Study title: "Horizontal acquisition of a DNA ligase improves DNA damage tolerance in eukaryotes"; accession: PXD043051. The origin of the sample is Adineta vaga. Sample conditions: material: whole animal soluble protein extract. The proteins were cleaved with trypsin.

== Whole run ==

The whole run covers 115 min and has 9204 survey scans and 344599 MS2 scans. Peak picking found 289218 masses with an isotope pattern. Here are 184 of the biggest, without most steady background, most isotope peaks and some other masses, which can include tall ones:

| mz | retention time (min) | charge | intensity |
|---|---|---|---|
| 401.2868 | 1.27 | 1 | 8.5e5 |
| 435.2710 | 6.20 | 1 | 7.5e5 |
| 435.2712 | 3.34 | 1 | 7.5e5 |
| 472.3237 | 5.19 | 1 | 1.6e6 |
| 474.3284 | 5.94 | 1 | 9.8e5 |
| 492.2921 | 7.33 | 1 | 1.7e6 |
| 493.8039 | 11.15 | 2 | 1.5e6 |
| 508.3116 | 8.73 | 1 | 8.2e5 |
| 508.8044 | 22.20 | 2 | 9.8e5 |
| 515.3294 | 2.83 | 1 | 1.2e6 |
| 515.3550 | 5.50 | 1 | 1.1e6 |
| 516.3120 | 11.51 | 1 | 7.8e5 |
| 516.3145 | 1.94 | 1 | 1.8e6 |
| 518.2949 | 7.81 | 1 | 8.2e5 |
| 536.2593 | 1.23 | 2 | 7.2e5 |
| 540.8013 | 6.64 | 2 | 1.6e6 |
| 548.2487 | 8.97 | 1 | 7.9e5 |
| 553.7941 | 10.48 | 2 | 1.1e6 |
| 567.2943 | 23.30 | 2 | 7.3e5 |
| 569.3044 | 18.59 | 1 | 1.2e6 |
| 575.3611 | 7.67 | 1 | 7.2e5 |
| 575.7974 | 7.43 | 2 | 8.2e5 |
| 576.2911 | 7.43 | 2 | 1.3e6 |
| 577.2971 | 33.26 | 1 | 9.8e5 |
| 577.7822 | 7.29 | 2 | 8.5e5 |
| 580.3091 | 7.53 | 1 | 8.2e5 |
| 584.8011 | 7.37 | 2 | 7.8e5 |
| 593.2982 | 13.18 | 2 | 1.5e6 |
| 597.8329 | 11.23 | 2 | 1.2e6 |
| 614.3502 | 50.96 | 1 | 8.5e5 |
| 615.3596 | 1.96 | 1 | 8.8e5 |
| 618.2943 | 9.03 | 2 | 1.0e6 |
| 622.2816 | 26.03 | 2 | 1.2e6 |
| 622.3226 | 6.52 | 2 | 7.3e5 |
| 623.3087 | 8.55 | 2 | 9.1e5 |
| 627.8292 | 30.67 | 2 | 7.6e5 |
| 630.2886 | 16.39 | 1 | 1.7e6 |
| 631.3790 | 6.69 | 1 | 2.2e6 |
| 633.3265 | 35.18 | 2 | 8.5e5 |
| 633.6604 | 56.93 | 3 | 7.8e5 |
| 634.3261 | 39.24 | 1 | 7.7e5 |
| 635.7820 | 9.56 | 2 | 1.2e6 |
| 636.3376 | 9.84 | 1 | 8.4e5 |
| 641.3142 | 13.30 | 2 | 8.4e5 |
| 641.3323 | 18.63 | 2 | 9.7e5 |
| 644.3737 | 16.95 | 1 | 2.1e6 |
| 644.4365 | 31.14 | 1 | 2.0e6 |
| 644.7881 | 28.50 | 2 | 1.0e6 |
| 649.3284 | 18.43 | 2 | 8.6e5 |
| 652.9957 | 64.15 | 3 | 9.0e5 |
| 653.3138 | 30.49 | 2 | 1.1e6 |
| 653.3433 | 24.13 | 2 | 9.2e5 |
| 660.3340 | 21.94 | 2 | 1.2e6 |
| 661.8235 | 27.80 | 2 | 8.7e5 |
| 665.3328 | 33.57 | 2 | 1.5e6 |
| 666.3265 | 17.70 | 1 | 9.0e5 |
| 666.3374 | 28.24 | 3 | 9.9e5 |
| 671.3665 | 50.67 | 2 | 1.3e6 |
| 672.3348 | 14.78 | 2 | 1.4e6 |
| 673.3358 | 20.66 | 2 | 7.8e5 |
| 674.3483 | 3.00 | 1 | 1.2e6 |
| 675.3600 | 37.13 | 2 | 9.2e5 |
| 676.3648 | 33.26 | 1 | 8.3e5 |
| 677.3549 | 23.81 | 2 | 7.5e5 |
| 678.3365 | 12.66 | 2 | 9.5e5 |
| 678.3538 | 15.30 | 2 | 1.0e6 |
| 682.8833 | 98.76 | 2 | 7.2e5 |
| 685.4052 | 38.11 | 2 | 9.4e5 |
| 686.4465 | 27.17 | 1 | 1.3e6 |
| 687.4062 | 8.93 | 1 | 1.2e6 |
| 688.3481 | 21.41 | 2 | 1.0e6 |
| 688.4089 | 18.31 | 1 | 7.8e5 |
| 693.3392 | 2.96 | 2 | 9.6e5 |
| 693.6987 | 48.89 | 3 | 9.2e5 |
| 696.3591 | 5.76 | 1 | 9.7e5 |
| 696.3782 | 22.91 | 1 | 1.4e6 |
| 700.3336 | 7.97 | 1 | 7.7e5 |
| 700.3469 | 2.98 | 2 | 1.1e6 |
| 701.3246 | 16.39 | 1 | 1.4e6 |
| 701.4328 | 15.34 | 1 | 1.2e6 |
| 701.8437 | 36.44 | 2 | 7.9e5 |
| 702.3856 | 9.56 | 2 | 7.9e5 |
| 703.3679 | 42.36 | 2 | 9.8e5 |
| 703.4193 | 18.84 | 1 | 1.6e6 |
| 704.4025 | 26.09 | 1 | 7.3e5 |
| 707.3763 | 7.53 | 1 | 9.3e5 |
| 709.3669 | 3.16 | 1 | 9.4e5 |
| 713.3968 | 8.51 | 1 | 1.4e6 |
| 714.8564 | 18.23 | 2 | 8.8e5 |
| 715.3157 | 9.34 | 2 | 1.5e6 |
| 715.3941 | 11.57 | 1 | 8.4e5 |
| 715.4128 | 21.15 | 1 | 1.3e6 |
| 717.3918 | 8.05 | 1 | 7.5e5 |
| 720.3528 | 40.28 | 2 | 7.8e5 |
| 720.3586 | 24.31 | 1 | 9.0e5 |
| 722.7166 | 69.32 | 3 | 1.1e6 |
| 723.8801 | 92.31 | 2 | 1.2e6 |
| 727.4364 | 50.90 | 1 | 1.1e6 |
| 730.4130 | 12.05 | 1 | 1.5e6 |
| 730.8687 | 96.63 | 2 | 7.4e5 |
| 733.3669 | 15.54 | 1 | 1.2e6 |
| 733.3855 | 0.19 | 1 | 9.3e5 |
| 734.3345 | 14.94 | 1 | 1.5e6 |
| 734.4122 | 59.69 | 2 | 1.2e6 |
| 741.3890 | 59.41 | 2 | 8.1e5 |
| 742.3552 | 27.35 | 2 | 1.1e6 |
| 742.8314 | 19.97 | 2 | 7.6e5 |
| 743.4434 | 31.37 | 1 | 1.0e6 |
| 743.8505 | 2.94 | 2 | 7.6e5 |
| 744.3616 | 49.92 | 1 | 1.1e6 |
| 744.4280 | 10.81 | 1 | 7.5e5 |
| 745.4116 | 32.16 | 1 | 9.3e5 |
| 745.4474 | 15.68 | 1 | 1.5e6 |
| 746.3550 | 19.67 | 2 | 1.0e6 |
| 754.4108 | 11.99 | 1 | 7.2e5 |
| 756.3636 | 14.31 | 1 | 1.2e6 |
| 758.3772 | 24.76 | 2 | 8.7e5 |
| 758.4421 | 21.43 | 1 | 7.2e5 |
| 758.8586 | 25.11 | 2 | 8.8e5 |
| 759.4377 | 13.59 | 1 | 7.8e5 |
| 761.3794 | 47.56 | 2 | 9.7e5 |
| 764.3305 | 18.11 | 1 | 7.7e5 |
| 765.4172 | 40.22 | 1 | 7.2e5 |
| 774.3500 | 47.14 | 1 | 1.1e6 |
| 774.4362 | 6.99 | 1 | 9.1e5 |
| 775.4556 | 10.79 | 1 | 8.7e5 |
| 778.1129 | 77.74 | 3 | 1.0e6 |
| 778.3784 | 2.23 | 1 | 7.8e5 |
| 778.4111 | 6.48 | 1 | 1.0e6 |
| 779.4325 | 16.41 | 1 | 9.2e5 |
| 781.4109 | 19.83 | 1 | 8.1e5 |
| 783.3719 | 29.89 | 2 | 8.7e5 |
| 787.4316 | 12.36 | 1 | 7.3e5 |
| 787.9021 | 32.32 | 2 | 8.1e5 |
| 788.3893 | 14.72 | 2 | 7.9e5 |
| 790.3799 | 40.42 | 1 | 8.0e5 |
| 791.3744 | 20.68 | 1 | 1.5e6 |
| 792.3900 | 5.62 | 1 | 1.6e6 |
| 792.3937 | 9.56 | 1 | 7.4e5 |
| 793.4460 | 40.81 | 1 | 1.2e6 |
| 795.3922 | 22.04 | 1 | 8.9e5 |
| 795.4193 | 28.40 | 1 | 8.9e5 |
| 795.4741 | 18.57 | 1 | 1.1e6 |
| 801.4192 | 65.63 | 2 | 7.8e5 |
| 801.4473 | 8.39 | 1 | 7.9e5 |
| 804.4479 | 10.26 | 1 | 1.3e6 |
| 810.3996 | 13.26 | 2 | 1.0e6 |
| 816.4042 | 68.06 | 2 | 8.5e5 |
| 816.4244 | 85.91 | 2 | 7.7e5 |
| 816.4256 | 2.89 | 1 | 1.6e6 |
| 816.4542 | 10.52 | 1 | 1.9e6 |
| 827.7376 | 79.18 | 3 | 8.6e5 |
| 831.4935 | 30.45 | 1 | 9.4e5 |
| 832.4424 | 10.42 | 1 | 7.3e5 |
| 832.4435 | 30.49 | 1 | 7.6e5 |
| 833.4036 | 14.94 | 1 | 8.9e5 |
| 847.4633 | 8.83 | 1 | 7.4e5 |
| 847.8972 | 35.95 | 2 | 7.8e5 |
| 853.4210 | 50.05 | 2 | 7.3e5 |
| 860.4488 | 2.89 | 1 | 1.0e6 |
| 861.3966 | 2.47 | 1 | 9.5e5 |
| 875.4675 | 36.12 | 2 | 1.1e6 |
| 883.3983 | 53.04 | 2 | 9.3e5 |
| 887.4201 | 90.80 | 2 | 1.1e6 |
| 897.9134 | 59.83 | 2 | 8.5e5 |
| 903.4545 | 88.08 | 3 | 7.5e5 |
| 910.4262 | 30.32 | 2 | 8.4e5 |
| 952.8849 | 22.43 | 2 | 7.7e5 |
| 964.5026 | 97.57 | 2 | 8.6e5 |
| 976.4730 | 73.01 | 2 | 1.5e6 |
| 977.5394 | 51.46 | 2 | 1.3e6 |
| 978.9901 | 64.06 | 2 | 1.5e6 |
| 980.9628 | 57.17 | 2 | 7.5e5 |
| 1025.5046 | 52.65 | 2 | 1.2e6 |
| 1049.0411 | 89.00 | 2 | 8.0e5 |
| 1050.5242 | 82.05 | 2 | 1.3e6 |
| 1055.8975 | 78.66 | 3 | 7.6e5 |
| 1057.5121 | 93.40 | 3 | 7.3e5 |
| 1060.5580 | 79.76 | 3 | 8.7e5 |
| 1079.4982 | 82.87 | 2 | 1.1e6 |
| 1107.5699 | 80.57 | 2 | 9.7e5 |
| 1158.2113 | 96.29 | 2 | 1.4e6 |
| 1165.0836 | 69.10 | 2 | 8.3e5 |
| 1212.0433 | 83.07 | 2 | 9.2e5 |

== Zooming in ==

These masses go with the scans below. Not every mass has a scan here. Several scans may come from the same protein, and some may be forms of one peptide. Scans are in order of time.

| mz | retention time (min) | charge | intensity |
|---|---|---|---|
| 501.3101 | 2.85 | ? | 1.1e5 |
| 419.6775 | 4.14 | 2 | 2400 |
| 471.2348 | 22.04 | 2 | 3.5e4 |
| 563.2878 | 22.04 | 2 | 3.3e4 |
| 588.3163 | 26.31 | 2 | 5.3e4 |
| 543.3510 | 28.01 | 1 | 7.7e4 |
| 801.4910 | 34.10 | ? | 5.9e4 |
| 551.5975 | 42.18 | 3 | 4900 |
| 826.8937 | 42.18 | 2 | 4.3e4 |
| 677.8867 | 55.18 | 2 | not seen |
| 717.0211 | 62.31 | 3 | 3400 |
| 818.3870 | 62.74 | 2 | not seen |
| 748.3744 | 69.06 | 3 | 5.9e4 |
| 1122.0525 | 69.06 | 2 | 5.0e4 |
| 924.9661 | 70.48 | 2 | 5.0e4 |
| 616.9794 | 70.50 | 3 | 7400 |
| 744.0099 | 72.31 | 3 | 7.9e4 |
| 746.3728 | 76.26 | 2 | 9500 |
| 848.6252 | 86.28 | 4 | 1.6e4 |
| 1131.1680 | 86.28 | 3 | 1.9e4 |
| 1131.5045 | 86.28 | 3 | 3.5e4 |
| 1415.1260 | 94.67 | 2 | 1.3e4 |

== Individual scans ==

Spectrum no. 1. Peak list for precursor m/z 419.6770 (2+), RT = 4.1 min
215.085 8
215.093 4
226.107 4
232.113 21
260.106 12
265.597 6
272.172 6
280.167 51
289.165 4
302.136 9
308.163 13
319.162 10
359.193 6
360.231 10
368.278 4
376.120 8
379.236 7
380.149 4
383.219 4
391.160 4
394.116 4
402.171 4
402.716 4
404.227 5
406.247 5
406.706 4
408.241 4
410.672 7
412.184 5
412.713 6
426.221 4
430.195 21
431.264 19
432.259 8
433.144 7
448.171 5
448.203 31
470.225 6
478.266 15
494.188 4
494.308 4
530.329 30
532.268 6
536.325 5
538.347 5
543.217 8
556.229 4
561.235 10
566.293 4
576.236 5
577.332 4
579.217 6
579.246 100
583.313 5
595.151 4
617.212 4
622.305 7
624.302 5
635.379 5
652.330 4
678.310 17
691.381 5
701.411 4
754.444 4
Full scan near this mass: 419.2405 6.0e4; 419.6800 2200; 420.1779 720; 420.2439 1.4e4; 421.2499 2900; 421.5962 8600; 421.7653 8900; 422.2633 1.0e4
Candidate peptides:
* C[+57.0215]VMEDGK: 70%
* something unlisted: 30%
From: Probable glutamine--tRNA ligase (EDS130_LOCUS2050, A0A813P8S0, Adineta ricciae), if the peptide is right
Peak assignments: {"232.113": "a2", "260.106": "b2", "302.136": "y3-NH3", "319.162": "y3", "376.120": "internal-MED", "410.672": "prec-H2O++", "430.195": "y4-H2O", "448.203": "y4", "561.235": "y5-H2O", "579.246": "y5", "617.212": "b5-H2O", "678.310": "y6"}

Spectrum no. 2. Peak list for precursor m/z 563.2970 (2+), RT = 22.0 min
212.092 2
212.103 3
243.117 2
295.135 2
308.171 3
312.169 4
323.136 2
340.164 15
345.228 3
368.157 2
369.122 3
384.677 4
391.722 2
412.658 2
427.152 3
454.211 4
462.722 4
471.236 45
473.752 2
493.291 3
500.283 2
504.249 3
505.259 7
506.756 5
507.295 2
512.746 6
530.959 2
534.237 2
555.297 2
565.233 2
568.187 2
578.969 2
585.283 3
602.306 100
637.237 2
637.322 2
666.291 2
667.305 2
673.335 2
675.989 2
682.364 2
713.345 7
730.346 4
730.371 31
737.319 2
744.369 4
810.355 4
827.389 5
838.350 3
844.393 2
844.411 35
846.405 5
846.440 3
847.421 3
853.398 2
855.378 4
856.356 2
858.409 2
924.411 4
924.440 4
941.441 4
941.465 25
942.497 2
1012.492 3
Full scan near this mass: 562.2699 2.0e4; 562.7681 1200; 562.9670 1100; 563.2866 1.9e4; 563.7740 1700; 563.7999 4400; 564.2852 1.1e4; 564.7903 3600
Candidate peptides:
* LAPNQPC[+57.0215]GLR: 99%
From: Probable glutamine--tRNA ligase (EDS130_LOCUS2050, A0A813P8S0, Adineta ricciae)
Peak assignments: {"212.103": "internal-PN", "340.164": "internal-PNQ", "345.228": "y3", "462.722": "y8-NH3++", "471.236": "y8++", "505.259": "y4", "506.756": "y9++", "585.283": "y5-NH3", "602.306": "y5", "713.345": "y6-NH3", "730.371": "y6", "827.389": "y7-NH3", "844.411": "y7", "924.440": "y8-NH3", "941.465": "y8", "1012.492": "y9"}

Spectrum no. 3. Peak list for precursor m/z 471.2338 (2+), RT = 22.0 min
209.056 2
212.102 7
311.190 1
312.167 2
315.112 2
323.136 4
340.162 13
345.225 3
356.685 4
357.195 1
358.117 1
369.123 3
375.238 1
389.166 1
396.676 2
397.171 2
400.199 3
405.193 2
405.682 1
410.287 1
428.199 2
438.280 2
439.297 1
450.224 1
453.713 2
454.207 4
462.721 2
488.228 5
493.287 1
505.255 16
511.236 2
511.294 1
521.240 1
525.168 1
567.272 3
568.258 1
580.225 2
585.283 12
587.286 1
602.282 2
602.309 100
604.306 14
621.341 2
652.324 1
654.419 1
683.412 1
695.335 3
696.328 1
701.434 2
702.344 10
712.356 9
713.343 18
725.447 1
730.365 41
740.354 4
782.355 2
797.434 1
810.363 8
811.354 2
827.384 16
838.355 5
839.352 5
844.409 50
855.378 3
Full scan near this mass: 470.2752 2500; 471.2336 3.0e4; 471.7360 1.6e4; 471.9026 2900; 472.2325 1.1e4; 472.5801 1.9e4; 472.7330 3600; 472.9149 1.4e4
Against scan 2, the neutral mass is about 184.13 Da lighter. The two peak together, so the shorter may have broken off the longer in the ion source. The peaks in common include scan 2's y3, y4, y5, y6 and y7.
Candidate peptides:
* PNQPC[+57.0215]GLR: 99%
From: Probable glutamine--tRNA ligase (EDS130_LOCUS2050, A0A813P8S0, Adineta ricciae)
Peak assignments: {"212.102": "b2", "312.167": "a3", "315.112": "internal-PC[+57.0215]G", "323.136": "b3-NH3", "340.162": "b3", "345.225": "y3", "428.199": "internal-PC[+57.0215]GL", "462.721": "prec-NH3++", "488.228": "y4-NH3", "505.255": "y4", "580.225": "b5-NH3", "585.283": "y5-NH3", "602.309": "y5", "713.343": "y6-NH3", "730.365": "y6", "827.384": "y7-NH3", "844.409": "y7"}

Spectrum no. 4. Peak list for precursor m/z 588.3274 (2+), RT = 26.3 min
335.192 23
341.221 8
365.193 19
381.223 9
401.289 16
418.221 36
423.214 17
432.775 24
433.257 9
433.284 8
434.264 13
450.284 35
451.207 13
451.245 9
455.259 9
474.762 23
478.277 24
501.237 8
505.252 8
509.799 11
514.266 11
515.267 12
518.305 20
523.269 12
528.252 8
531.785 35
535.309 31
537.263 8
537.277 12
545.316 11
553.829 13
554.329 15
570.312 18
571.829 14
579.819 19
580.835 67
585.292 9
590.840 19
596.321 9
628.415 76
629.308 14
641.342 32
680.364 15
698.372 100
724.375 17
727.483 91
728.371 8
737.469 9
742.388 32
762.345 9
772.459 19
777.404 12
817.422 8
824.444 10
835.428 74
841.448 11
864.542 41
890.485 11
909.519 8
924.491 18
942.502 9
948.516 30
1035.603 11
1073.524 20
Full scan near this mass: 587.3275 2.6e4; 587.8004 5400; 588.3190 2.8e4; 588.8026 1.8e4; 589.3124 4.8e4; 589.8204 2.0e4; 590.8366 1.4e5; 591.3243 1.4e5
Candidate peptides:
* LNLHYTVTSK: 99%
From: Probable glutamine--tRNA ligase (EDS130_LOCUS2050, A0A813P8S0, Adineta ricciae)
Peak assignments: {"335.192": "y3", "341.221": "b3", "365.193": "internal-NLH", "418.221": "y7++", "434.264": "y4", "450.284": "a4", "474.762": "y8++", "478.277": "b4", "515.267": "b9++", "523.269": "y9-NH3++", "531.785": "y9++", "535.309": "y5", "579.819": "prec-NH3++", "641.342": "b5", "680.364": "y6-H2O", "698.372": "y6", "724.375": "b6-H2O", "742.388": "b6", "817.422": "y7-H2O", "824.444": "b7-NH3", "835.428": "y7", "841.448": "b7", "924.491": "b8-H2O", "942.502": "b8", "948.516": "y8"}

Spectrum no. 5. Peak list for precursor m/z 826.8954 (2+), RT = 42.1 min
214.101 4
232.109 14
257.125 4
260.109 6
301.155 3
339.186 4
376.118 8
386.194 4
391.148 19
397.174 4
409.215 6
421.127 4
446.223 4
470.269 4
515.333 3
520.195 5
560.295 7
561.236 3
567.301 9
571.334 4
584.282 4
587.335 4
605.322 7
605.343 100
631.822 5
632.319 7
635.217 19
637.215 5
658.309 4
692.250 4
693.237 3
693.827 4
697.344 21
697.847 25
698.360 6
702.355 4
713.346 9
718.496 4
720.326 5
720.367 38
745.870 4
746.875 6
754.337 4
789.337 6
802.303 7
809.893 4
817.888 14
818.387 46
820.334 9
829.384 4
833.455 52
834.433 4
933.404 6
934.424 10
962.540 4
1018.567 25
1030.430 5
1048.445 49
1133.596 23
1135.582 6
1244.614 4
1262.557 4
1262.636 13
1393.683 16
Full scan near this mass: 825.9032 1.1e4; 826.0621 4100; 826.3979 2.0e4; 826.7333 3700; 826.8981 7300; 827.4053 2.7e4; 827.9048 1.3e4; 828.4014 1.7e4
Candidate peptides:
* C[+57.0215]VMEDGKLDPVAYR: 99%
From: Probable glutamine--tRNA ligase (EDS130_LOCUS2050, A0A813P8S0, Adineta ricciae)
Peak assignments: {"232.109": "a2", "260.109": "b2", "376.118": "internal-MED", "391.148": "b3", "409.215": "y3", "520.195": "b4", "567.301": "y10++", "605.343": "y5", "631.822": "y11++", "632.319": "y11++ isotope", "635.217": "b5", "658.309": "b12++", "697.344": "y12++", "697.847": "y12++ isotope", "702.355": "y6-H2O", "720.367": "y6", "746.875": "y13++", "817.888": "prec-H2O++", "818.387": "prec-NH3++", "820.334": "b7", "833.455": "y7", "1018.567": "y9", "1030.430": "b9-H2O", "1048.445": "b9", "1133.596": "y10", "1244.614": "y11-H2O", "1262.636": "y11", "1393.683": "y12"}

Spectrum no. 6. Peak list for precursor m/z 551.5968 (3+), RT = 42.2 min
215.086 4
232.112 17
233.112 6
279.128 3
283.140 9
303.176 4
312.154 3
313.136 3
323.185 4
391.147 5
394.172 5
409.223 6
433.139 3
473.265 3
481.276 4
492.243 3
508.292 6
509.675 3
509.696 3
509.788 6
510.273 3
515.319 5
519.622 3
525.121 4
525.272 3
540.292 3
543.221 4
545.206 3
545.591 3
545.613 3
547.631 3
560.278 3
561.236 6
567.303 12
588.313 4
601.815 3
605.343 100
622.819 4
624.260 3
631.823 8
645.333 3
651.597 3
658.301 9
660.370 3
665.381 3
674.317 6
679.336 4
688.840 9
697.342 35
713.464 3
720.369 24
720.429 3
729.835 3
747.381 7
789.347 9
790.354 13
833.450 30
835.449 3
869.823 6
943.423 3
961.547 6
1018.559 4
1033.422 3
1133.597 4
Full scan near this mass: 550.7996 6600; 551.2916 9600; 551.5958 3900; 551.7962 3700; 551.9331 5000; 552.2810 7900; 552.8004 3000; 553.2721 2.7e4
The same neutral mass as scan 5, at another charge and at about the same time. The peaks in common include scan 5's y5, y6, y7, y9, y10, y10++, y11++ and y12++.
Candidate peptides:
* C[+57.0215]VMEDGKLDPVAYR: 99%
From: Probable glutamine--tRNA ligase (EDS130_LOCUS2050, A0A813P8S0, Adineta ricciae)
Peak assignments: {"232.112": "a2", "303.176": "y5++", "312.154": "internal-DPV", "391.147": "b3", "409.223": "y3", "433.139": "internal-MEDG", "481.276": "y8++", "508.292": "y4", "509.788": "y9++", "545.591": "prec-H2O+++", "567.303": "y10++", "588.313": "y5-NH3", "605.343": "y5", "622.819": "y11-H2O++", "631.823": "y11++", "658.301": "b12++", "688.840": "y12-NH3++", "697.342": "y12++", "720.369": "y6", "833.450": "y7", "961.547": "y8", "1018.559": "y9", "1133.597": "y10"}

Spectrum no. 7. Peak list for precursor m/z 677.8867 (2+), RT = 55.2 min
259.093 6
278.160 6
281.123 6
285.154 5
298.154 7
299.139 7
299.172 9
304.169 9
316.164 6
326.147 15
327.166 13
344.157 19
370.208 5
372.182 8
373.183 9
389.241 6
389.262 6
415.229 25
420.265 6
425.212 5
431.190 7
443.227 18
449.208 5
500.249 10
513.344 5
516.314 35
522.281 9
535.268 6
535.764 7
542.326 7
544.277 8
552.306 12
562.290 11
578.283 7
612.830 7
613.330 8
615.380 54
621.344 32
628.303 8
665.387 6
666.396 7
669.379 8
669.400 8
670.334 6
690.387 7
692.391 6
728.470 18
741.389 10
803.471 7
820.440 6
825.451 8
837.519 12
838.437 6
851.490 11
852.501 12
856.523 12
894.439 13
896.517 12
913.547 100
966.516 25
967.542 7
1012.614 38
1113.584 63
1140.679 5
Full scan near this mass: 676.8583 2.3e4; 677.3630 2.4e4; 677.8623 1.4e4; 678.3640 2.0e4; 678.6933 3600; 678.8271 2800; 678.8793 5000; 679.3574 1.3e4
Candidate peptides:
* IKFDSVIYIEK: 99%
From: Probable glutamine--tRNA ligase (EDS130_LOCUS2050, A0A813P8S0, Adineta ricciae)
Peak assignments: {"389.241": "y3", "389.262": "b3", "449.208": "internal-FDSV", "552.306": "y4", "612.830": "y10-NH3++", "613.330": "y10-NH3++ isotope", "621.344": "y10++", "665.387": "y5", "669.379": "prec-NH3++", "690.387": "b6", "803.471": "b7", "851.490": "y7", "1113.584": "y9"}

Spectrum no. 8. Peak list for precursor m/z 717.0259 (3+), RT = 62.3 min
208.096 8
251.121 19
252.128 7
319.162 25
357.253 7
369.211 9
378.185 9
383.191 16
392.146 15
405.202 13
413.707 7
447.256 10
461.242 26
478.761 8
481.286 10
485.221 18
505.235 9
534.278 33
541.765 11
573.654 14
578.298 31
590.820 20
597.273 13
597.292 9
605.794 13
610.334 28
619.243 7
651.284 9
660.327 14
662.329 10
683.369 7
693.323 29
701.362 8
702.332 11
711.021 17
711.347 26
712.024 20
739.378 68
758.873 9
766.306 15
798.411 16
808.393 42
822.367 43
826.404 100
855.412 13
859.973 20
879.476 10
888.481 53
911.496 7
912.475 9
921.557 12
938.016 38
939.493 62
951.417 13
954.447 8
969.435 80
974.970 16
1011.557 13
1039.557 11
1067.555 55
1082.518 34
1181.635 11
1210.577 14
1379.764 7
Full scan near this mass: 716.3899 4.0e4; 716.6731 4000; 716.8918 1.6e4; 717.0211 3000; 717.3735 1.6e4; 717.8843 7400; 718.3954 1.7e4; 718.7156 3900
Candidate peptides:
* NRPIEESLQLFEDMKN[+0.9840]GK: 95%
From: Probable glutamine--tRNA ligase (EDS130_LOCUS2050, A0A813P8S0, Adineta ricciae)
Peak assignments: {"319.162": "y3", "392.146": "internal-FED", "413.707": "b7++", "447.256": "y4", "461.242": "b8-H2O++", "481.286": "b4", "485.221": "y8++", "534.278": "b9++", "541.765": "y9++", "578.298": "y5", "590.820": "b10++", "597.273": "y10-NH3++", "605.794": "y10++", "610.334": "b5", "662.329": "y11++", "693.323": "y6", "711.021": "prec-H2O+++", "711.347": "prec-NH3+++", "739.378": "b6", "798.411": "a7", "808.393": "b7-H2O", "822.367": "y7", "826.404": "b7", "911.496": "a8", "939.493": "b8", "951.417": "y8-H2O", "969.435": "y8", "1039.557": "a9", "1067.555": "b9", "1082.518": "y9", "1210.577": "y10"}

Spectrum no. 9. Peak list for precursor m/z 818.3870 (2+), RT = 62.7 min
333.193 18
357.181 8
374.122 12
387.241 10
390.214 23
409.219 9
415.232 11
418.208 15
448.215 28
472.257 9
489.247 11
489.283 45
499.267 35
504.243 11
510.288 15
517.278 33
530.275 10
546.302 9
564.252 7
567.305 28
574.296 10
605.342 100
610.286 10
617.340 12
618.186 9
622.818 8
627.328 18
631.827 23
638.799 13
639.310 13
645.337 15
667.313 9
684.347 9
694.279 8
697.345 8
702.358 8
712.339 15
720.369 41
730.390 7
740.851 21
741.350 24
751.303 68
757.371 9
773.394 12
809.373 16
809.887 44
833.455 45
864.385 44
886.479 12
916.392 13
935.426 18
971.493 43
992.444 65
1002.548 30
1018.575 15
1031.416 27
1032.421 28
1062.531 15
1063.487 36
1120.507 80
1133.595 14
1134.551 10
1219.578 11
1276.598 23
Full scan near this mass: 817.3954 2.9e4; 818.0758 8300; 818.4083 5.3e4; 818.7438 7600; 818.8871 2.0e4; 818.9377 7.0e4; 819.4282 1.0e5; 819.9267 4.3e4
Relative to scan 6, the neutral mass is about 17.01 Da lighter. Recurring here: that scan's y5, y6, y7, y9, y10, y10++, y11++ and y12++.
Candidate peptides:
* C[+39.9949]VMEDGKLDPVAYR: 75%
* something unlisted: 25%
From: Probable glutamine--tRNA ligase (EDS130_LOCUS2050, A0A813P8S0, Adineta ricciae), if the peptide is right
Peak assignments: {"374.122": "b3", "409.219": "y3", "567.305": "y10++", "605.342": "y5", "618.186": "b5", "622.818": "y11-H2O++", "631.827": "y11++", "697.345": "y12++", "702.358": "y6-H2O", "720.369": "y6", "809.373": "prec-H2O++", "833.455": "y7", "916.392": "b8", "1018.575": "y9", "1031.416": "b9", "1032.421": "b9 isotope", "1133.595": "y10"}

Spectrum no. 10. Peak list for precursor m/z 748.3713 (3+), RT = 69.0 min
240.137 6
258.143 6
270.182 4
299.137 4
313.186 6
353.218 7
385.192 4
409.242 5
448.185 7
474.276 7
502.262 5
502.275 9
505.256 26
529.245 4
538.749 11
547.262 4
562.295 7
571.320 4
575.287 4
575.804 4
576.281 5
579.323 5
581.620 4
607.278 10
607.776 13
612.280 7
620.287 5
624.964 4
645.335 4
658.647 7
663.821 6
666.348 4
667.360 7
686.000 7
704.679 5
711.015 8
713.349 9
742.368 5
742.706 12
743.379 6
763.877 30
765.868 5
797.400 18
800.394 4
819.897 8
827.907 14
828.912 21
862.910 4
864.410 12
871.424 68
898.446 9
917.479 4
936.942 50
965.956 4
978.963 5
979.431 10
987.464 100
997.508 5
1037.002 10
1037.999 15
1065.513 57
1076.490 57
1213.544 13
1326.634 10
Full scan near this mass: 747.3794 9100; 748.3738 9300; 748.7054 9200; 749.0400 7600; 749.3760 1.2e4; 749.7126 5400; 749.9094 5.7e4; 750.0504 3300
Candidate peptides:
* IGVTMSQTVLHPDMLDAC[+57.0215]VR: 99%
From: Probable glutamine--tRNA ligase (EDS130_LOCUS2050, A0A813P8S0, Adineta ricciae)
Peak assignments: {"270.182": "b3", "353.218": "b4-H2O", "448.185": "internal-TMSQ", "474.276": "a5", "502.275": "b5", "505.256": "y4", "538.749": "y9++", "575.804": "b11-NH3++", "607.278": "y10++", "607.776": "y10++ isotope", "620.287": "y5", "658.647": "y17+++", "663.821": "y11++", "713.349": "y12++", "742.368": "prec-H2O+++", "742.706": "prec-H2O+++ isotope", "763.877": "y13++", "800.394": "b8-H2O", "827.907": "y14++", "862.910": "y15-NH3++", "864.410": "y7", "871.424": "y15++", "917.479": "b9", "936.942": "y16++", "978.963": "y17-NH3++", "979.431": "y8", "987.464": "y17++", "1037.002": "y18++", "1065.513": "y19++", "1076.490": "y9", "1213.544": "y10", "1326.634": "y11"}

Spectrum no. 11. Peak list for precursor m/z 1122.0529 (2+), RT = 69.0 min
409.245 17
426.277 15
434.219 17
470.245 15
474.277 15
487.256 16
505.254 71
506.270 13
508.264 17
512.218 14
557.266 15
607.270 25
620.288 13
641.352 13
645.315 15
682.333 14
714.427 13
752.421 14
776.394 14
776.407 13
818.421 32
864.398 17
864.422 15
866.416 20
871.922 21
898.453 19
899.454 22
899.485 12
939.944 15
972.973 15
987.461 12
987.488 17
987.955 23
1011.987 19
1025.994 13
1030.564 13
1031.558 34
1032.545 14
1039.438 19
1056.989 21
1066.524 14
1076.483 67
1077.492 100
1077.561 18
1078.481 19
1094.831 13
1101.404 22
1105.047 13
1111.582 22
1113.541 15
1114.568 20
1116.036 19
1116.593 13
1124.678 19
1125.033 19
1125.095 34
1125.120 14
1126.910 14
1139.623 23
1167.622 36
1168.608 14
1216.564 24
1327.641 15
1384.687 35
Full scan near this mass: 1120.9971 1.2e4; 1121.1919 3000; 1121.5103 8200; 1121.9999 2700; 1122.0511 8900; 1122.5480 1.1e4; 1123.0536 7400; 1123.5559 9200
The same neutral mass as scan 10, at another charge and at about the same time. Shared peaks include scan 10's y4, y5, y7, y9, y10++ and y17++.
Candidate peptides:
* IGVTMSQTVLHPDMLDAC[+57.0215]VR: 90%
From: Probable glutamine--tRNA ligase (EDS130_LOCUS2050, A0A813P8S0, Adineta ricciae)
Peak assignments: {"434.219": "y3", "505.254": "y4", "607.270": "y10++", "620.288": "y5", "818.421": "b8", "864.398": "y7", "899.454": "b9-H2O", "987.461": "y17++", "987.955": "y17++ isotope", "1025.994": "b19-H2O++", "1030.564": "b10", "1056.989": "y19-NH3++", "1076.483": "y9", "1113.541": "prec-NH3++", "1139.623": "a11", "1167.622": "b11"}

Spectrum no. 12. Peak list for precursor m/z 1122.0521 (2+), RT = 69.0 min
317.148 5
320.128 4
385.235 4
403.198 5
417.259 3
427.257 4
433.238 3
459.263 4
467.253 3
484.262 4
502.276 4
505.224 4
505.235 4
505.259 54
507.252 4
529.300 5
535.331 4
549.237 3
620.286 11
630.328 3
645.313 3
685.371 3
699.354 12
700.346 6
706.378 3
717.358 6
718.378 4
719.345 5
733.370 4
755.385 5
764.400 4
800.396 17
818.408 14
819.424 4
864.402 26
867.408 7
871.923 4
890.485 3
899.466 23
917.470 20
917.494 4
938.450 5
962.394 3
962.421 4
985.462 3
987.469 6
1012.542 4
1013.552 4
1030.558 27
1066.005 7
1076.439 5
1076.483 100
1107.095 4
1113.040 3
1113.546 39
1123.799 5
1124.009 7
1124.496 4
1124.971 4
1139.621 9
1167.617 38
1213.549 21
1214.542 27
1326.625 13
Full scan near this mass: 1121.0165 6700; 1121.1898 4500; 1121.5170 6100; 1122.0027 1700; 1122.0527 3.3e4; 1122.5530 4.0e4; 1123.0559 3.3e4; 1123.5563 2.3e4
The same precursor as scan 11 and at about the same time. The peaks in common include that scan's b8, b10, b11, y4, y5, y7, y9 and y17++.
Candidate peptides:
* IGVTMSQTVLHPDMLDAC[+57.0215]VR: 99%
From: Probable glutamine--tRNA ligase (EDS130_LOCUS2050, A0A813P8S0, Adineta ricciae)
Peak assignments: {"317.148": "internal-SQT", "320.128": "internal-TMS", "484.262": "b5-H2O", "502.276": "b5", "505.259": "y4", "620.286": "y5", "699.354": "b7-H2O", "700.346": "b7-NH3", "717.358": "b7", "733.370": "y6", "800.396": "b8-H2O", "818.408": "b8", "864.402": "y7", "899.466": "b9-H2O", "917.470": "b9", "962.394": "y8-NH3", "985.462": "b18++", "987.469": "y17++", "1012.542": "b10-H2O", "1013.552": "b10-NH3", "1030.558": "b10", "1076.483": "y9", "1113.040": "prec-H2O++", "1113.546": "prec-NH3++", "1139.621": "a11", "1167.617": "b11", "1213.549": "y10", "1214.542": "y10 isotope", "1326.625": "y11"}

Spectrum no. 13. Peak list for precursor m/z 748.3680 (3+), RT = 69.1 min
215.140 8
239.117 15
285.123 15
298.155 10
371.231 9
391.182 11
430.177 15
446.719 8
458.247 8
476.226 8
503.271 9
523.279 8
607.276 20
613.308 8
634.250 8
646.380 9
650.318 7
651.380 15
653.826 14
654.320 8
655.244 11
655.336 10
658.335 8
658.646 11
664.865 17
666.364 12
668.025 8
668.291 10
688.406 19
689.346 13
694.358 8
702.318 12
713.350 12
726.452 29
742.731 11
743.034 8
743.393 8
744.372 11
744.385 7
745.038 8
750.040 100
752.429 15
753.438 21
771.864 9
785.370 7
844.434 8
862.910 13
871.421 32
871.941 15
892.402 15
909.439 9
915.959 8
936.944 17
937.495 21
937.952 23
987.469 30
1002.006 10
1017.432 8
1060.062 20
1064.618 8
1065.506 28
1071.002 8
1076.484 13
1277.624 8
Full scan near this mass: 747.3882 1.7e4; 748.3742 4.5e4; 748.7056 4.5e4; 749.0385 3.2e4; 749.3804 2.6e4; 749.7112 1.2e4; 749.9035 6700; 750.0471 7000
The same neutral mass as scan 11, in a different charge state and at about the same time. Shared peaks include that scan's y9, y10++ and y17++.
Candidate peptides:
* IGVTMSQTVLHPDMLDAC[+57.0215]VR: 90%
From: Probable glutamine--tRNA ligase (EDS130_LOCUS2050, A0A813P8S0, Adineta ricciae)
Peak assignments: {"371.231": "b4", "607.276": "y10++", "658.646": "y17+++", "713.350": "y12++", "862.910": "y15-NH3++", "871.421": "y15++", "936.944": "y16++", "987.469": "y17++", "1065.506": "y19++", "1076.484": "y9"}

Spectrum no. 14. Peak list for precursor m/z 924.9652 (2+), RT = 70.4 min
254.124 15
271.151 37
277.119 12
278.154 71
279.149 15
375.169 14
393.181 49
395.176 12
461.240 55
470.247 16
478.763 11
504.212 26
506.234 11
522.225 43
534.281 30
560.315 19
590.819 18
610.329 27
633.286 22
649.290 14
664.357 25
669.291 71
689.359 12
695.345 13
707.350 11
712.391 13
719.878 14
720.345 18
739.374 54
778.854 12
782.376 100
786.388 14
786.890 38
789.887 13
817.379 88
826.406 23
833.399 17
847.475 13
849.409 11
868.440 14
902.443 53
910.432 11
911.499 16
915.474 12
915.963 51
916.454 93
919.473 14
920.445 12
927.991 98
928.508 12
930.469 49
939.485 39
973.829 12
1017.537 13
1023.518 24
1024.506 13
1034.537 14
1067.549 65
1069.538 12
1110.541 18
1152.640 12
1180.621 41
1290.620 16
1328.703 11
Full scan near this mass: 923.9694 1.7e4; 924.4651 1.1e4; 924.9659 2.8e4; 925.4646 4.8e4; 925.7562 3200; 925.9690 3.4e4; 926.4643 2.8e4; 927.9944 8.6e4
Compared with scan 8, this peptide measures about 300.14 Da lighter. The peaks in common include that scan's b5, b6, b7, b8, b9, b9++ and b10++. Moved by the same mass: scan 8's y5 to 278.154 (y2 here), y6 to 393.181 (y3 here), y7 to 522.225 (y4 here), y8 to 669.291 (y5 here), y9 to 782.376 (y6 here).
Candidate peptides:
* NRPIEESLQLFEDMK: 99%
From: Probable glutamine--tRNA ligase (EDS130_LOCUS2050, A0A813P8S0, Adineta ricciae)
Peak assignments: {"254.124": "b2-NH3", "271.151": "b2", "277.119": "internal-FE", "278.154": "y2", "375.169": "y3-H2O", "393.181": "y3", "461.240": "b8-H2O++", "470.247": "b8++", "504.212": "y4-H2O", "522.225": "y4", "534.281": "b9++", "590.819": "b10++", "610.329": "b5", "664.357": "b11++", "669.291": "y5", "719.878": "b12-H2O++", "739.374": "b6", "782.376": "y6", "786.388": "b13++", "789.887": "y13++", "826.406": "b7", "910.432": "y7", "911.499": "a8", "915.963": "prec-H2O++", "916.454": "prec-NH3++", "939.485": "b8", "1023.518": "y8", "1067.549": "b9", "1110.541": "y9", "1152.640": "a10", "1180.621": "b10"}

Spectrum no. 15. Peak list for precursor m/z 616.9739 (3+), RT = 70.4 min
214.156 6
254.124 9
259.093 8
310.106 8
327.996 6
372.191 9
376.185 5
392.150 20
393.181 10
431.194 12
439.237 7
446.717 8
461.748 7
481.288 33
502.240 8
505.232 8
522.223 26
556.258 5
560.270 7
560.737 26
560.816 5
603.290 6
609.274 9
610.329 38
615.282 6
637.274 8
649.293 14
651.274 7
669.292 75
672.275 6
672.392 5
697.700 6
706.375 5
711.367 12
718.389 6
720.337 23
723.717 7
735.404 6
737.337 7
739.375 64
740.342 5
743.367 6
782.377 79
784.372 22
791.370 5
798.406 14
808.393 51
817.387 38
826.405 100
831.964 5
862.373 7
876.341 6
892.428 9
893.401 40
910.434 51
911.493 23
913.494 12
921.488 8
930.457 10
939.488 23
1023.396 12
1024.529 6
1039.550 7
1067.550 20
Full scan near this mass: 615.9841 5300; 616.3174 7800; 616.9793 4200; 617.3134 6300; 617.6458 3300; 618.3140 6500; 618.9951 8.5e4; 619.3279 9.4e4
Same neutral mass as scan 14, in a different charge state and at about the same time. The peaks in common include that scan's b7, b8, b9, y3, y4, y5, y6 and y7.
Candidate peptides:
* NRPIEESLQLFEDMK: 99%
From: Probable glutamine--tRNA ligase (EDS130_LOCUS2050, A0A813P8S0, Adineta ricciae)
Peak assignments: {"254.124": "b2-NH3", "259.093": "internal-EE", "393.181": "y3", "446.717": "y7-H2O++", "481.288": "b4", "505.232": "internal-LFED", "522.223": "y4", "556.258": "internal-PIEES", "610.329": "b5", "669.292": "y5", "739.375": "b6", "782.377": "y6", "798.406": "a7", "808.393": "b7-H2O", "826.405": "b7", "892.428": "y7-H2O", "893.401": "y7-NH3", "910.434": "y7", "911.493": "a8", "921.488": "b8-H2O", "939.488": "b8", "1039.550": "a9", "1067.550": "b9"}

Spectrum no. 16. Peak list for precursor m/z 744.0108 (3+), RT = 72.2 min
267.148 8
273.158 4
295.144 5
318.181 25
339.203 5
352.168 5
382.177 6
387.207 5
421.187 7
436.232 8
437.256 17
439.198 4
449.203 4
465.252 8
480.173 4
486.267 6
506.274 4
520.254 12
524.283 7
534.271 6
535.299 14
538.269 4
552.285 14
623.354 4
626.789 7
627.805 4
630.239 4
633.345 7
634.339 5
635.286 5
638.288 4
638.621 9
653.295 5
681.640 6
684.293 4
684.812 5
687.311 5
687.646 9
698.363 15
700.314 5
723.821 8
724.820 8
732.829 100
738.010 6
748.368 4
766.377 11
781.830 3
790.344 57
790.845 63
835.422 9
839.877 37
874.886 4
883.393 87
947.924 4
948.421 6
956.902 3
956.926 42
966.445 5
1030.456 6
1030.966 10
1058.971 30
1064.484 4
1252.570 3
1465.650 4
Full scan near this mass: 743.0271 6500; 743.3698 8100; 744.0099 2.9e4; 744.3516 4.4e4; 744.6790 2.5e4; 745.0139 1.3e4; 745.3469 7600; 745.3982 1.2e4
Candidate peptides:
* IGFFSVDPDSTNDHYVM[+15.9949]NR: 90%
From: Probable glutamine--tRNA ligase (EDS130_LOCUS2050, A0A813P8S0, Adineta ricciae)
Peak assignments: {"318.181": "b3", "352.168": "internal-GFF", "382.177": "internal-FFS", "437.256": "a4", "439.198": "internal-GFFS", "449.203": "internal-FSVD", "465.252": "b4", "534.271": "b5-H2O", "552.285": "b5", "630.239": "internal-PDSTND", "633.345": "b6-H2O", "634.339": "y5-CH4SO", "684.293": "y11++", "723.821": "y12-H2O++", "732.829": "y12++", "738.010": "prec-H2O+++", "748.368": "b7-H2O", "766.377": "b7", "781.830": "y13-NH3++", "790.344": "y13++", "790.845": "y13++ isotope", "839.877": "y14++", "883.393": "y15++", "947.924": "y16-H2O++", "948.421": "y16-H2O++ isotope", "956.902": "y16++", "1030.456": "y17++", "1030.966": "y17++ isotope", "1058.971": "y18++", "1064.484": "y8"}

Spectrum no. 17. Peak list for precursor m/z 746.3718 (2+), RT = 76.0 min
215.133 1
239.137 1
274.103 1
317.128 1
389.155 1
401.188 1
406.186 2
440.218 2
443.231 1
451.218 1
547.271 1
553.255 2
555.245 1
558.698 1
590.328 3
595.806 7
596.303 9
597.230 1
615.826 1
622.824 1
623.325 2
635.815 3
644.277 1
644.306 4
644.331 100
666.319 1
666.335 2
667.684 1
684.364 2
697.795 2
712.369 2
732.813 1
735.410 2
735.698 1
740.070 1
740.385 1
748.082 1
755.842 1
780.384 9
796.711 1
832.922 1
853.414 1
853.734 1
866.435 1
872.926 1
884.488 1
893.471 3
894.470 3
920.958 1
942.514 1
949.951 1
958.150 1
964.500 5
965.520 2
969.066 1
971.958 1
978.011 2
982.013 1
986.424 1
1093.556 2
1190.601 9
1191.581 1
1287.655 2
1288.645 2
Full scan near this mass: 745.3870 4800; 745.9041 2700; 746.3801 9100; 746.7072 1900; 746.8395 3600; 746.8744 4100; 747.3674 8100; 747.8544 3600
Candidate peptides:
* GFPPEAINLFC[+57.0215]AR: 99%
From: Probable glutamine--tRNA ligase (EDS130_LOCUS2050, A0A813P8S0, Adineta ricciae)
Peak assignments: {"389.155": "y3-NH3", "406.186": "y3", "547.271": "y9++", "553.255": "y4", "595.806": "y10++", "596.303": "y10++ isotope", "635.815": "y11-NH3++", "644.331": "y11++", "666.335": "y5", "712.369": "b7", "780.384": "y6", "893.471": "y7", "964.500": "y8", "1093.556": "y9", "1190.601": "y10", "1287.655": "y11"}

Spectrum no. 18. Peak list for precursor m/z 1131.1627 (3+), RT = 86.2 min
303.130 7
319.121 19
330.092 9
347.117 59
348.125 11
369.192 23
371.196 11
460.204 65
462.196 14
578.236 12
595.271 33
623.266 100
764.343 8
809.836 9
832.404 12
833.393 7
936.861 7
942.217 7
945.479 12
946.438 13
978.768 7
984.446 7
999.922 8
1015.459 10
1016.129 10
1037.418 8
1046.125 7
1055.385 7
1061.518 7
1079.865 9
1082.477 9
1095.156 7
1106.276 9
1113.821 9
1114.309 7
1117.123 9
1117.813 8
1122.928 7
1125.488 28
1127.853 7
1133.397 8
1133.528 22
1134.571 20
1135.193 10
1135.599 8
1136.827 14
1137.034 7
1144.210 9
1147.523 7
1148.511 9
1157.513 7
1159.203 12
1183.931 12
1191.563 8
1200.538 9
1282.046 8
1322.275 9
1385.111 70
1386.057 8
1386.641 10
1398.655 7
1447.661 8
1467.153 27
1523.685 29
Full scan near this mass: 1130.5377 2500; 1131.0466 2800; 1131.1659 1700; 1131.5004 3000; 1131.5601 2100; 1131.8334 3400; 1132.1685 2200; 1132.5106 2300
Candidate peptides:
* WC[+57.0215]IYPTYDYTHC[+57.0215]LNDSIEN[+0.9840]ISHSLC[+57.0215]TK: 50%
* WC[+57.0215]IYPTYDYTHC[+57.0215]LN[+0.9840]DSIENISHSLC[+57.0215]TK: 35%
* something unlisted: 15%
Too few site-determining ions to place the modification firmly.
From: Probable glutamine--tRNA ligase (EDS130_LOCUS2050, A0A813P8S0, Adineta ricciae)
Peak assignments (first sequence): {"319.121": "a2", "347.117": "b2", "460.204": "b3", "595.271": "y10++", "623.266": "b4", "832.404": "y7", "945.479": "y8", "946.438": "y16++", "984.446": "b7", "1125.488": "prec-NH3+++", "1385.111": "y23++"}

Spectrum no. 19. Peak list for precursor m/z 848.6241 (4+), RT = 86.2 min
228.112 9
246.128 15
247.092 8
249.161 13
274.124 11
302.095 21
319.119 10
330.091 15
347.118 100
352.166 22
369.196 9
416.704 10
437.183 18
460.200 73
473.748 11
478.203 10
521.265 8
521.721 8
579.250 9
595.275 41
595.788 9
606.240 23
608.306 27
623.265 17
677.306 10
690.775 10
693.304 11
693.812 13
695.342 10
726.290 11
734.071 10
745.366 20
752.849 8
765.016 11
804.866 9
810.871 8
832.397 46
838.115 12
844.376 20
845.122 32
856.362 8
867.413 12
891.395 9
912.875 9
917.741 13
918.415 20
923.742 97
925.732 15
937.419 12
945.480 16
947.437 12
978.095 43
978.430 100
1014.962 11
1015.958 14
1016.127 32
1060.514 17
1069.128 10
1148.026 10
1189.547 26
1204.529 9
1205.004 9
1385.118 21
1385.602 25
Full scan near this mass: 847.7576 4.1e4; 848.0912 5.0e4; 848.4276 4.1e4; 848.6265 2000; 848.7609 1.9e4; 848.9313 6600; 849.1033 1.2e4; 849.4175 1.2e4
Candidate peptides:
* WC[+57.0215]IYPTYDYTHC[+57.0215]LNDSIEN[+0.9840]ISHSLC[+57.0215]TK: 99%
From: Probable glutamine--tRNA ligase (EDS130_LOCUS2050, A0A813P8S0, Adineta ricciae)
Peak assignments: {"246.128": "internal-C[+57.0215]I-CO", "274.124": "internal-C[+57.0215]I", "319.119": "a2", "347.118": "b2", "416.704": "y7++", "437.183": "internal-C[+57.0215]IY", "460.200": "b3", "595.275": "y10++", "608.306": "y5", "623.265": "b4", "695.342": "y12++", "745.366": "y6", "752.849": "y13++", "765.016": "y19+++", "832.397": "y7", "844.376": "prec-NH3++++", "891.395": "y22+++", "923.742": "y23+++", "937.419": "y16-H2O++", "945.480": "y8", "978.095": "y24+++", "978.430": "y24+++ isotope", "1014.962": "y17++", "1060.514": "y9", "1069.128": "y26+++", "1189.547": "y10", "1204.529": "y20++", "1385.118": "y23++"}

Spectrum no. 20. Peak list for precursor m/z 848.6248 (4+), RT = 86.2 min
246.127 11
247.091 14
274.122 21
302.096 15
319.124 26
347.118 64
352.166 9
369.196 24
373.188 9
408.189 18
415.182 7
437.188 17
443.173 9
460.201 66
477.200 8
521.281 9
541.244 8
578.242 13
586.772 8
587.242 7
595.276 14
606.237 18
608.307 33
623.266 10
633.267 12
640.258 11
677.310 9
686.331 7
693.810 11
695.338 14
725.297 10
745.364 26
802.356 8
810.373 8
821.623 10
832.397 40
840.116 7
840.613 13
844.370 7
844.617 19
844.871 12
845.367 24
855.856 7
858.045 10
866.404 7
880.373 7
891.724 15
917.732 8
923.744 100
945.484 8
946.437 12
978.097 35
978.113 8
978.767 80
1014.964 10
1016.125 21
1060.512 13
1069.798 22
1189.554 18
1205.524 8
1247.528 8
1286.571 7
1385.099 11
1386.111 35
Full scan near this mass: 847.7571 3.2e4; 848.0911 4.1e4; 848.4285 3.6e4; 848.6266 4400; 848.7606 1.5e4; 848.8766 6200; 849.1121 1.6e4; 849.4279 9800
Same precursor as scan 19 and at about the same time. The peaks in common include that scan's y9, y10, y10++, y12++, y17++, y23++, y23+++ and y24+++.
Candidate peptides:
* WC[+57.0215]IYPTYDYTHC[+57.0215]LNDSIEN[+0.9840]ISHSLC[+57.0215]TK: 99%
From: Probable glutamine--tRNA ligase (EDS130_LOCUS2050, A0A813P8S0, Adineta ricciae)
Peak assignments: {"246.127": "internal-C[+57.0215]I-CO", "274.122": "internal-C[+57.0215]I", "319.124": "a2", "347.118": "b2", "373.188": "y6++", "408.189": "y3", "437.188": "internal-C[+57.0215]IY", "460.201": "b3", "477.200": "internal-PTYD", "521.281": "y4", "586.772": "y10-NH3++", "595.276": "y10++", "608.307": "y5", "623.266": "b4", "640.258": "internal-PTYDY", "686.331": "y12-H2O++", "695.338": "y12++", "745.364": "y6", "832.397": "y7", "844.370": "prec-NH3++++", "844.617": "prec-NH3++++ isotope", "844.871": "prec-NH3++++ 2nd isotope", "866.404": "y15++", "923.744": "y23+++", "945.484": "y8", "946.437": "y16++", "978.097": "y24+++", "1014.964": "y17++", "1060.512": "y9", "1189.554": "y10", "1385.099": "y23++"}

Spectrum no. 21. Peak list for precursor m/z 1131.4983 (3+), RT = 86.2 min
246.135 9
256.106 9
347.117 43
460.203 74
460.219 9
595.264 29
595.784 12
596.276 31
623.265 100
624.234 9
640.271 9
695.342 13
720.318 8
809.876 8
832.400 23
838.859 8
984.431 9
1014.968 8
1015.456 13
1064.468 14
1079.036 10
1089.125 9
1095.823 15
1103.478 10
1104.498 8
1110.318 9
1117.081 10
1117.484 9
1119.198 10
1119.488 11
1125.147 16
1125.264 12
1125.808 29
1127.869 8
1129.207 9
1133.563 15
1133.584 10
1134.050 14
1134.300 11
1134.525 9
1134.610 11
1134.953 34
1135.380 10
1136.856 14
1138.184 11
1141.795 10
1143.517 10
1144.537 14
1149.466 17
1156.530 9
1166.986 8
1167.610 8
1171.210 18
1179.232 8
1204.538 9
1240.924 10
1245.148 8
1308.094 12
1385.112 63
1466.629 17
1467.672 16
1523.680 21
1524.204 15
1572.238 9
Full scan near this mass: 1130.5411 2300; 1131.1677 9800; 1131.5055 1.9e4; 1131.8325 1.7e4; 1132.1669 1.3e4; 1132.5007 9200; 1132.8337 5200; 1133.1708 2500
Candidate peptides:
* WC[+57.0215]IYPTYDYTHC[+57.0215]LNDSIEN[+0.9840]ISHSLC[+57.0215]TK as its M+1 isotope: 45%
* WC[+57.0215]IYPTYDYTHC[+57.0215]LN[+0.9840]DSIENISHSLC[+57.0215]TK as its M+1 isotope: 35%
* something unlisted: 20%
From: Probable glutamine--tRNA ligase (EDS130_LOCUS2050, A0A813P8S0, Adineta ricciae), if the peptide is right
Peak assignments (first sequence): {"347.117": "b2", "460.203": "b3", "623.265": "b4", "695.342": "y12++", "720.318": "b5", "809.876": "y14++", "832.400": "y7", "984.431": "b7", "1014.968": "y17++", "1125.147": "prec-H2O+++", "1204.538": "y20++", "1385.112": "y23++", "1466.629": "y24++"}

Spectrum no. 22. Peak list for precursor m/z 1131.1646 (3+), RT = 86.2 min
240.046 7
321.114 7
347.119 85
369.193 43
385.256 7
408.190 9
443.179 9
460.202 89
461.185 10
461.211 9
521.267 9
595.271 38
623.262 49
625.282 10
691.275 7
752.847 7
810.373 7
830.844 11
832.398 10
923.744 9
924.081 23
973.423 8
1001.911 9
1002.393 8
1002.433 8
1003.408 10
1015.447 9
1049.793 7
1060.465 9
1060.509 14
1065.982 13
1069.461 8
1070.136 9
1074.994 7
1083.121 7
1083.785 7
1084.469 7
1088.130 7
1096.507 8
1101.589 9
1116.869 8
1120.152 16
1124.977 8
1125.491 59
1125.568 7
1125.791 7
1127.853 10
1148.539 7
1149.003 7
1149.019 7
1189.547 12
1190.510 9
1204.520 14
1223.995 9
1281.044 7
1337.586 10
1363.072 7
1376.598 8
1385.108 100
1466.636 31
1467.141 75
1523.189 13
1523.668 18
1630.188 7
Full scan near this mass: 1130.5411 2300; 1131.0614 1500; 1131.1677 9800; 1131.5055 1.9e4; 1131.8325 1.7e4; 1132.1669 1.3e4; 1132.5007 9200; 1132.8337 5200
The same neutral mass as scan 20, at another charge and at about the same time. The peaks in common include scan 20's b3, b4, y3, y7, y9, y10, y10++ and y23++.
Candidate peptides:
* WC[+57.0215]IYPTYDYTHC[+57.0215]LNDSIEN[+0.9840]ISHSLC[+57.0215]TK: 98%
From: Probable glutamine--tRNA ligase (EDS130_LOCUS2050, A0A813P8S0, Adineta ricciae)
Peak assignments: {"347.119": "b2", "408.190": "y3", "460.202": "b3", "521.267": "y4", "595.271": "y10++", "623.262": "b4", "752.847": "y13++", "830.844": "b12++", "832.398": "y7", "1001.911": "b15++", "1060.509": "y9", "1125.491": "prec-NH3+++", "1189.547": "y10", "1204.520": "y20++", "1223.995": "b19++", "1376.598": "y23-NH3++", "1385.108": "y23++", "1466.636": "y24++", "1467.141": "y24++ isotope", "1523.189": "y25++"}

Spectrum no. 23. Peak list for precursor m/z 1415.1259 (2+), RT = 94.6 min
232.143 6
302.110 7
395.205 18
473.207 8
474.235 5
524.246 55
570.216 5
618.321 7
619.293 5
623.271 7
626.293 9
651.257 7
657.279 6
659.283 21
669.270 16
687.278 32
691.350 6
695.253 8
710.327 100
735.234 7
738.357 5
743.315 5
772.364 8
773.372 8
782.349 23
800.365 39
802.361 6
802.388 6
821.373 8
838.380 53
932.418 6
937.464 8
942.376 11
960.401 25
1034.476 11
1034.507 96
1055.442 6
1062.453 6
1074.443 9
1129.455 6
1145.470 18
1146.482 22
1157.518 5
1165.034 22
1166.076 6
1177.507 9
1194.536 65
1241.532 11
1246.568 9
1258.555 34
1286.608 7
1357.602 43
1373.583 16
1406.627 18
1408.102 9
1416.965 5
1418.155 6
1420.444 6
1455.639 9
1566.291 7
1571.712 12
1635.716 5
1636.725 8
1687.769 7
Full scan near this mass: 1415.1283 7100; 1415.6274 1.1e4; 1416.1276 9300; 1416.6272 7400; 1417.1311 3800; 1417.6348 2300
Candidate peptides:
* SSYYWLC[+57.0215]NALDVYC[+57.0215]PVQWEYGR: 99%
From: Probable glutamine--tRNA ligase (EDS130_LOCUS2050, A0A813P8S0, Adineta ricciae)
Peak assignments: {"232.143": "y2", "395.205": "y3", "524.246": "y4", "659.283": "a5", "669.270": "b5-H2O", "687.278": "b5", "710.327": "y5", "772.364": "a6", "773.372": "a6 isotope", "782.349": "b6-H2O", "800.365": "b6", "821.373": "y6-NH3", "838.380": "y6", "937.464": "y7", "942.376": "b7-H2O", "960.401": "b7", "1034.507": "y8", "1074.443": "b8", "1145.470": "b9", "1146.482": "b9 isotope", "1165.034": "y18++", "1177.507": "y9-NH3", "1194.536": "y9", "1241.532": "b10-NH3", "1246.568": "y19++", "1258.555": "b10", "1357.602": "y10", "1373.583": "b11", "1406.627": "prec-NH3++", "1455.639": "b12-NH3", "1571.712": "y12", "1635.716": "b13", "1636.725": "b13 isotope"}

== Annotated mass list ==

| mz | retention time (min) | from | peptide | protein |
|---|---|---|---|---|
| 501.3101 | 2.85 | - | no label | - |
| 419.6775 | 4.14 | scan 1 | C[+57.0215]VMEDGK (uncertain) | Probable glutamine--tRNA ligase (A0A813P8S0), if the peptide is right |
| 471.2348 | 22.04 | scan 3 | PNQPC[+57.0215]GLR | Probable glutamine--tRNA ligase (A0A813P8S0) |
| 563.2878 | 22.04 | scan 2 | LAPNQPC[+57.0215]GLR | Probable glutamine--tRNA ligase (A0A813P8S0) |
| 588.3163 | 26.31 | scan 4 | LNLHYTVTSK | Probable glutamine--tRNA ligase (A0A813P8S0) |
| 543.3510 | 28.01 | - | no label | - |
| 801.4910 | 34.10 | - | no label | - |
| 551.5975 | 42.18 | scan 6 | C[+57.0215]VMEDGKLDPVAYR | Probable glutamine--tRNA ligase (A0A813P8S0) |
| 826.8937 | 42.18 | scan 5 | C[+57.0215]VMEDGKLDPVAYR | Probable glutamine--tRNA ligase (A0A813P8S0) |
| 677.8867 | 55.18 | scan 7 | IKFDSVIYIEK | Probable glutamine--tRNA ligase (A0A813P8S0) |
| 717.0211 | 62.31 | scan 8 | NRPIEESLQLFEDMKN[+0.9840]GK | Probable glutamine--tRNA ligase (A0A813P8S0) |
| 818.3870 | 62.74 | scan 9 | C[+39.9949]VMEDGKLDPVAYR (uncertain) | Probable glutamine--tRNA ligase (A0A813P8S0), if the peptide is right |
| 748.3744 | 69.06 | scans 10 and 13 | IGVTMSQTVLHPDMLDAC[+57.0215]VR | Probable glutamine--tRNA ligase (A0A813P8S0) |
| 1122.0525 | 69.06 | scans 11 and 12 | IGVTMSQTVLHPDMLDAC[+57.0215]VR | Probable glutamine--tRNA ligase (A0A813P8S0) |
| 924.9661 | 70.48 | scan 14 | NRPIEESLQLFEDMK | Probable glutamine--tRNA ligase (A0A813P8S0) |
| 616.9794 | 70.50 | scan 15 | NRPIEESLQLFEDMK | Probable glutamine--tRNA ligase (A0A813P8S0) |
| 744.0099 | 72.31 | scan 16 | IGFFSVDPDSTNDHYVM[+15.9949]NR | Probable glutamine--tRNA ligase (A0A813P8S0) |
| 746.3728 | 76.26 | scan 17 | GFPPEAINLFC[+57.0215]AR | Probable glutamine--tRNA ligase (A0A813P8S0) |
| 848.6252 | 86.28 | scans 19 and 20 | WC[+57.0215]IYPTYDYTHC[+57.0215]LNDSIEN[+0.9840]ISHSLC[+57.0215]TK | Probable glutamine--tRNA ligase (A0A813P8S0) |
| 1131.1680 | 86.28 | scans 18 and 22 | WC[+57.0215]IYPTYDYTHC[+57.0215]LNDSIEN[+0.9840]ISHSLC[+57.0215]TK | Probable glutamine--tRNA ligase (A0A813P8S0) |
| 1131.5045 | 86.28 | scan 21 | WC[+57.0215]IYPTYDYTHC[+57.0215]LNDSIEN[+0.9840]ISHSLC[+57.0215]TK as its M+1 isotope (only a guess) | Probable glutamine--tRNA ligase (A0A813P8S0), if the peptide is right |
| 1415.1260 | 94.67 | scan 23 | SSYYWLC[+57.0215]NALDVYC[+57.0215]PVQWEYGR | Probable glutamine--tRNA ligase (A0A813P8S0) |

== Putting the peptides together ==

- Scans 2, 3, 4, 5, 6, 7, 8, 10, 11, 12, 13, 14, 15, 16, 17, 18, 19, 20, 22 and 23: 12 peptides of Probable glutamine--tRNA ligase (EDS130_LOCUS2050, A0A813P8S0, Adineta ricciae). These scans cover residues 385-402, 414-427, 440-466, 473-504, 534-566, 614-624, 638-647 and 756-774 of its 785 residues. Scans 1, 9 and 21 may belong here too.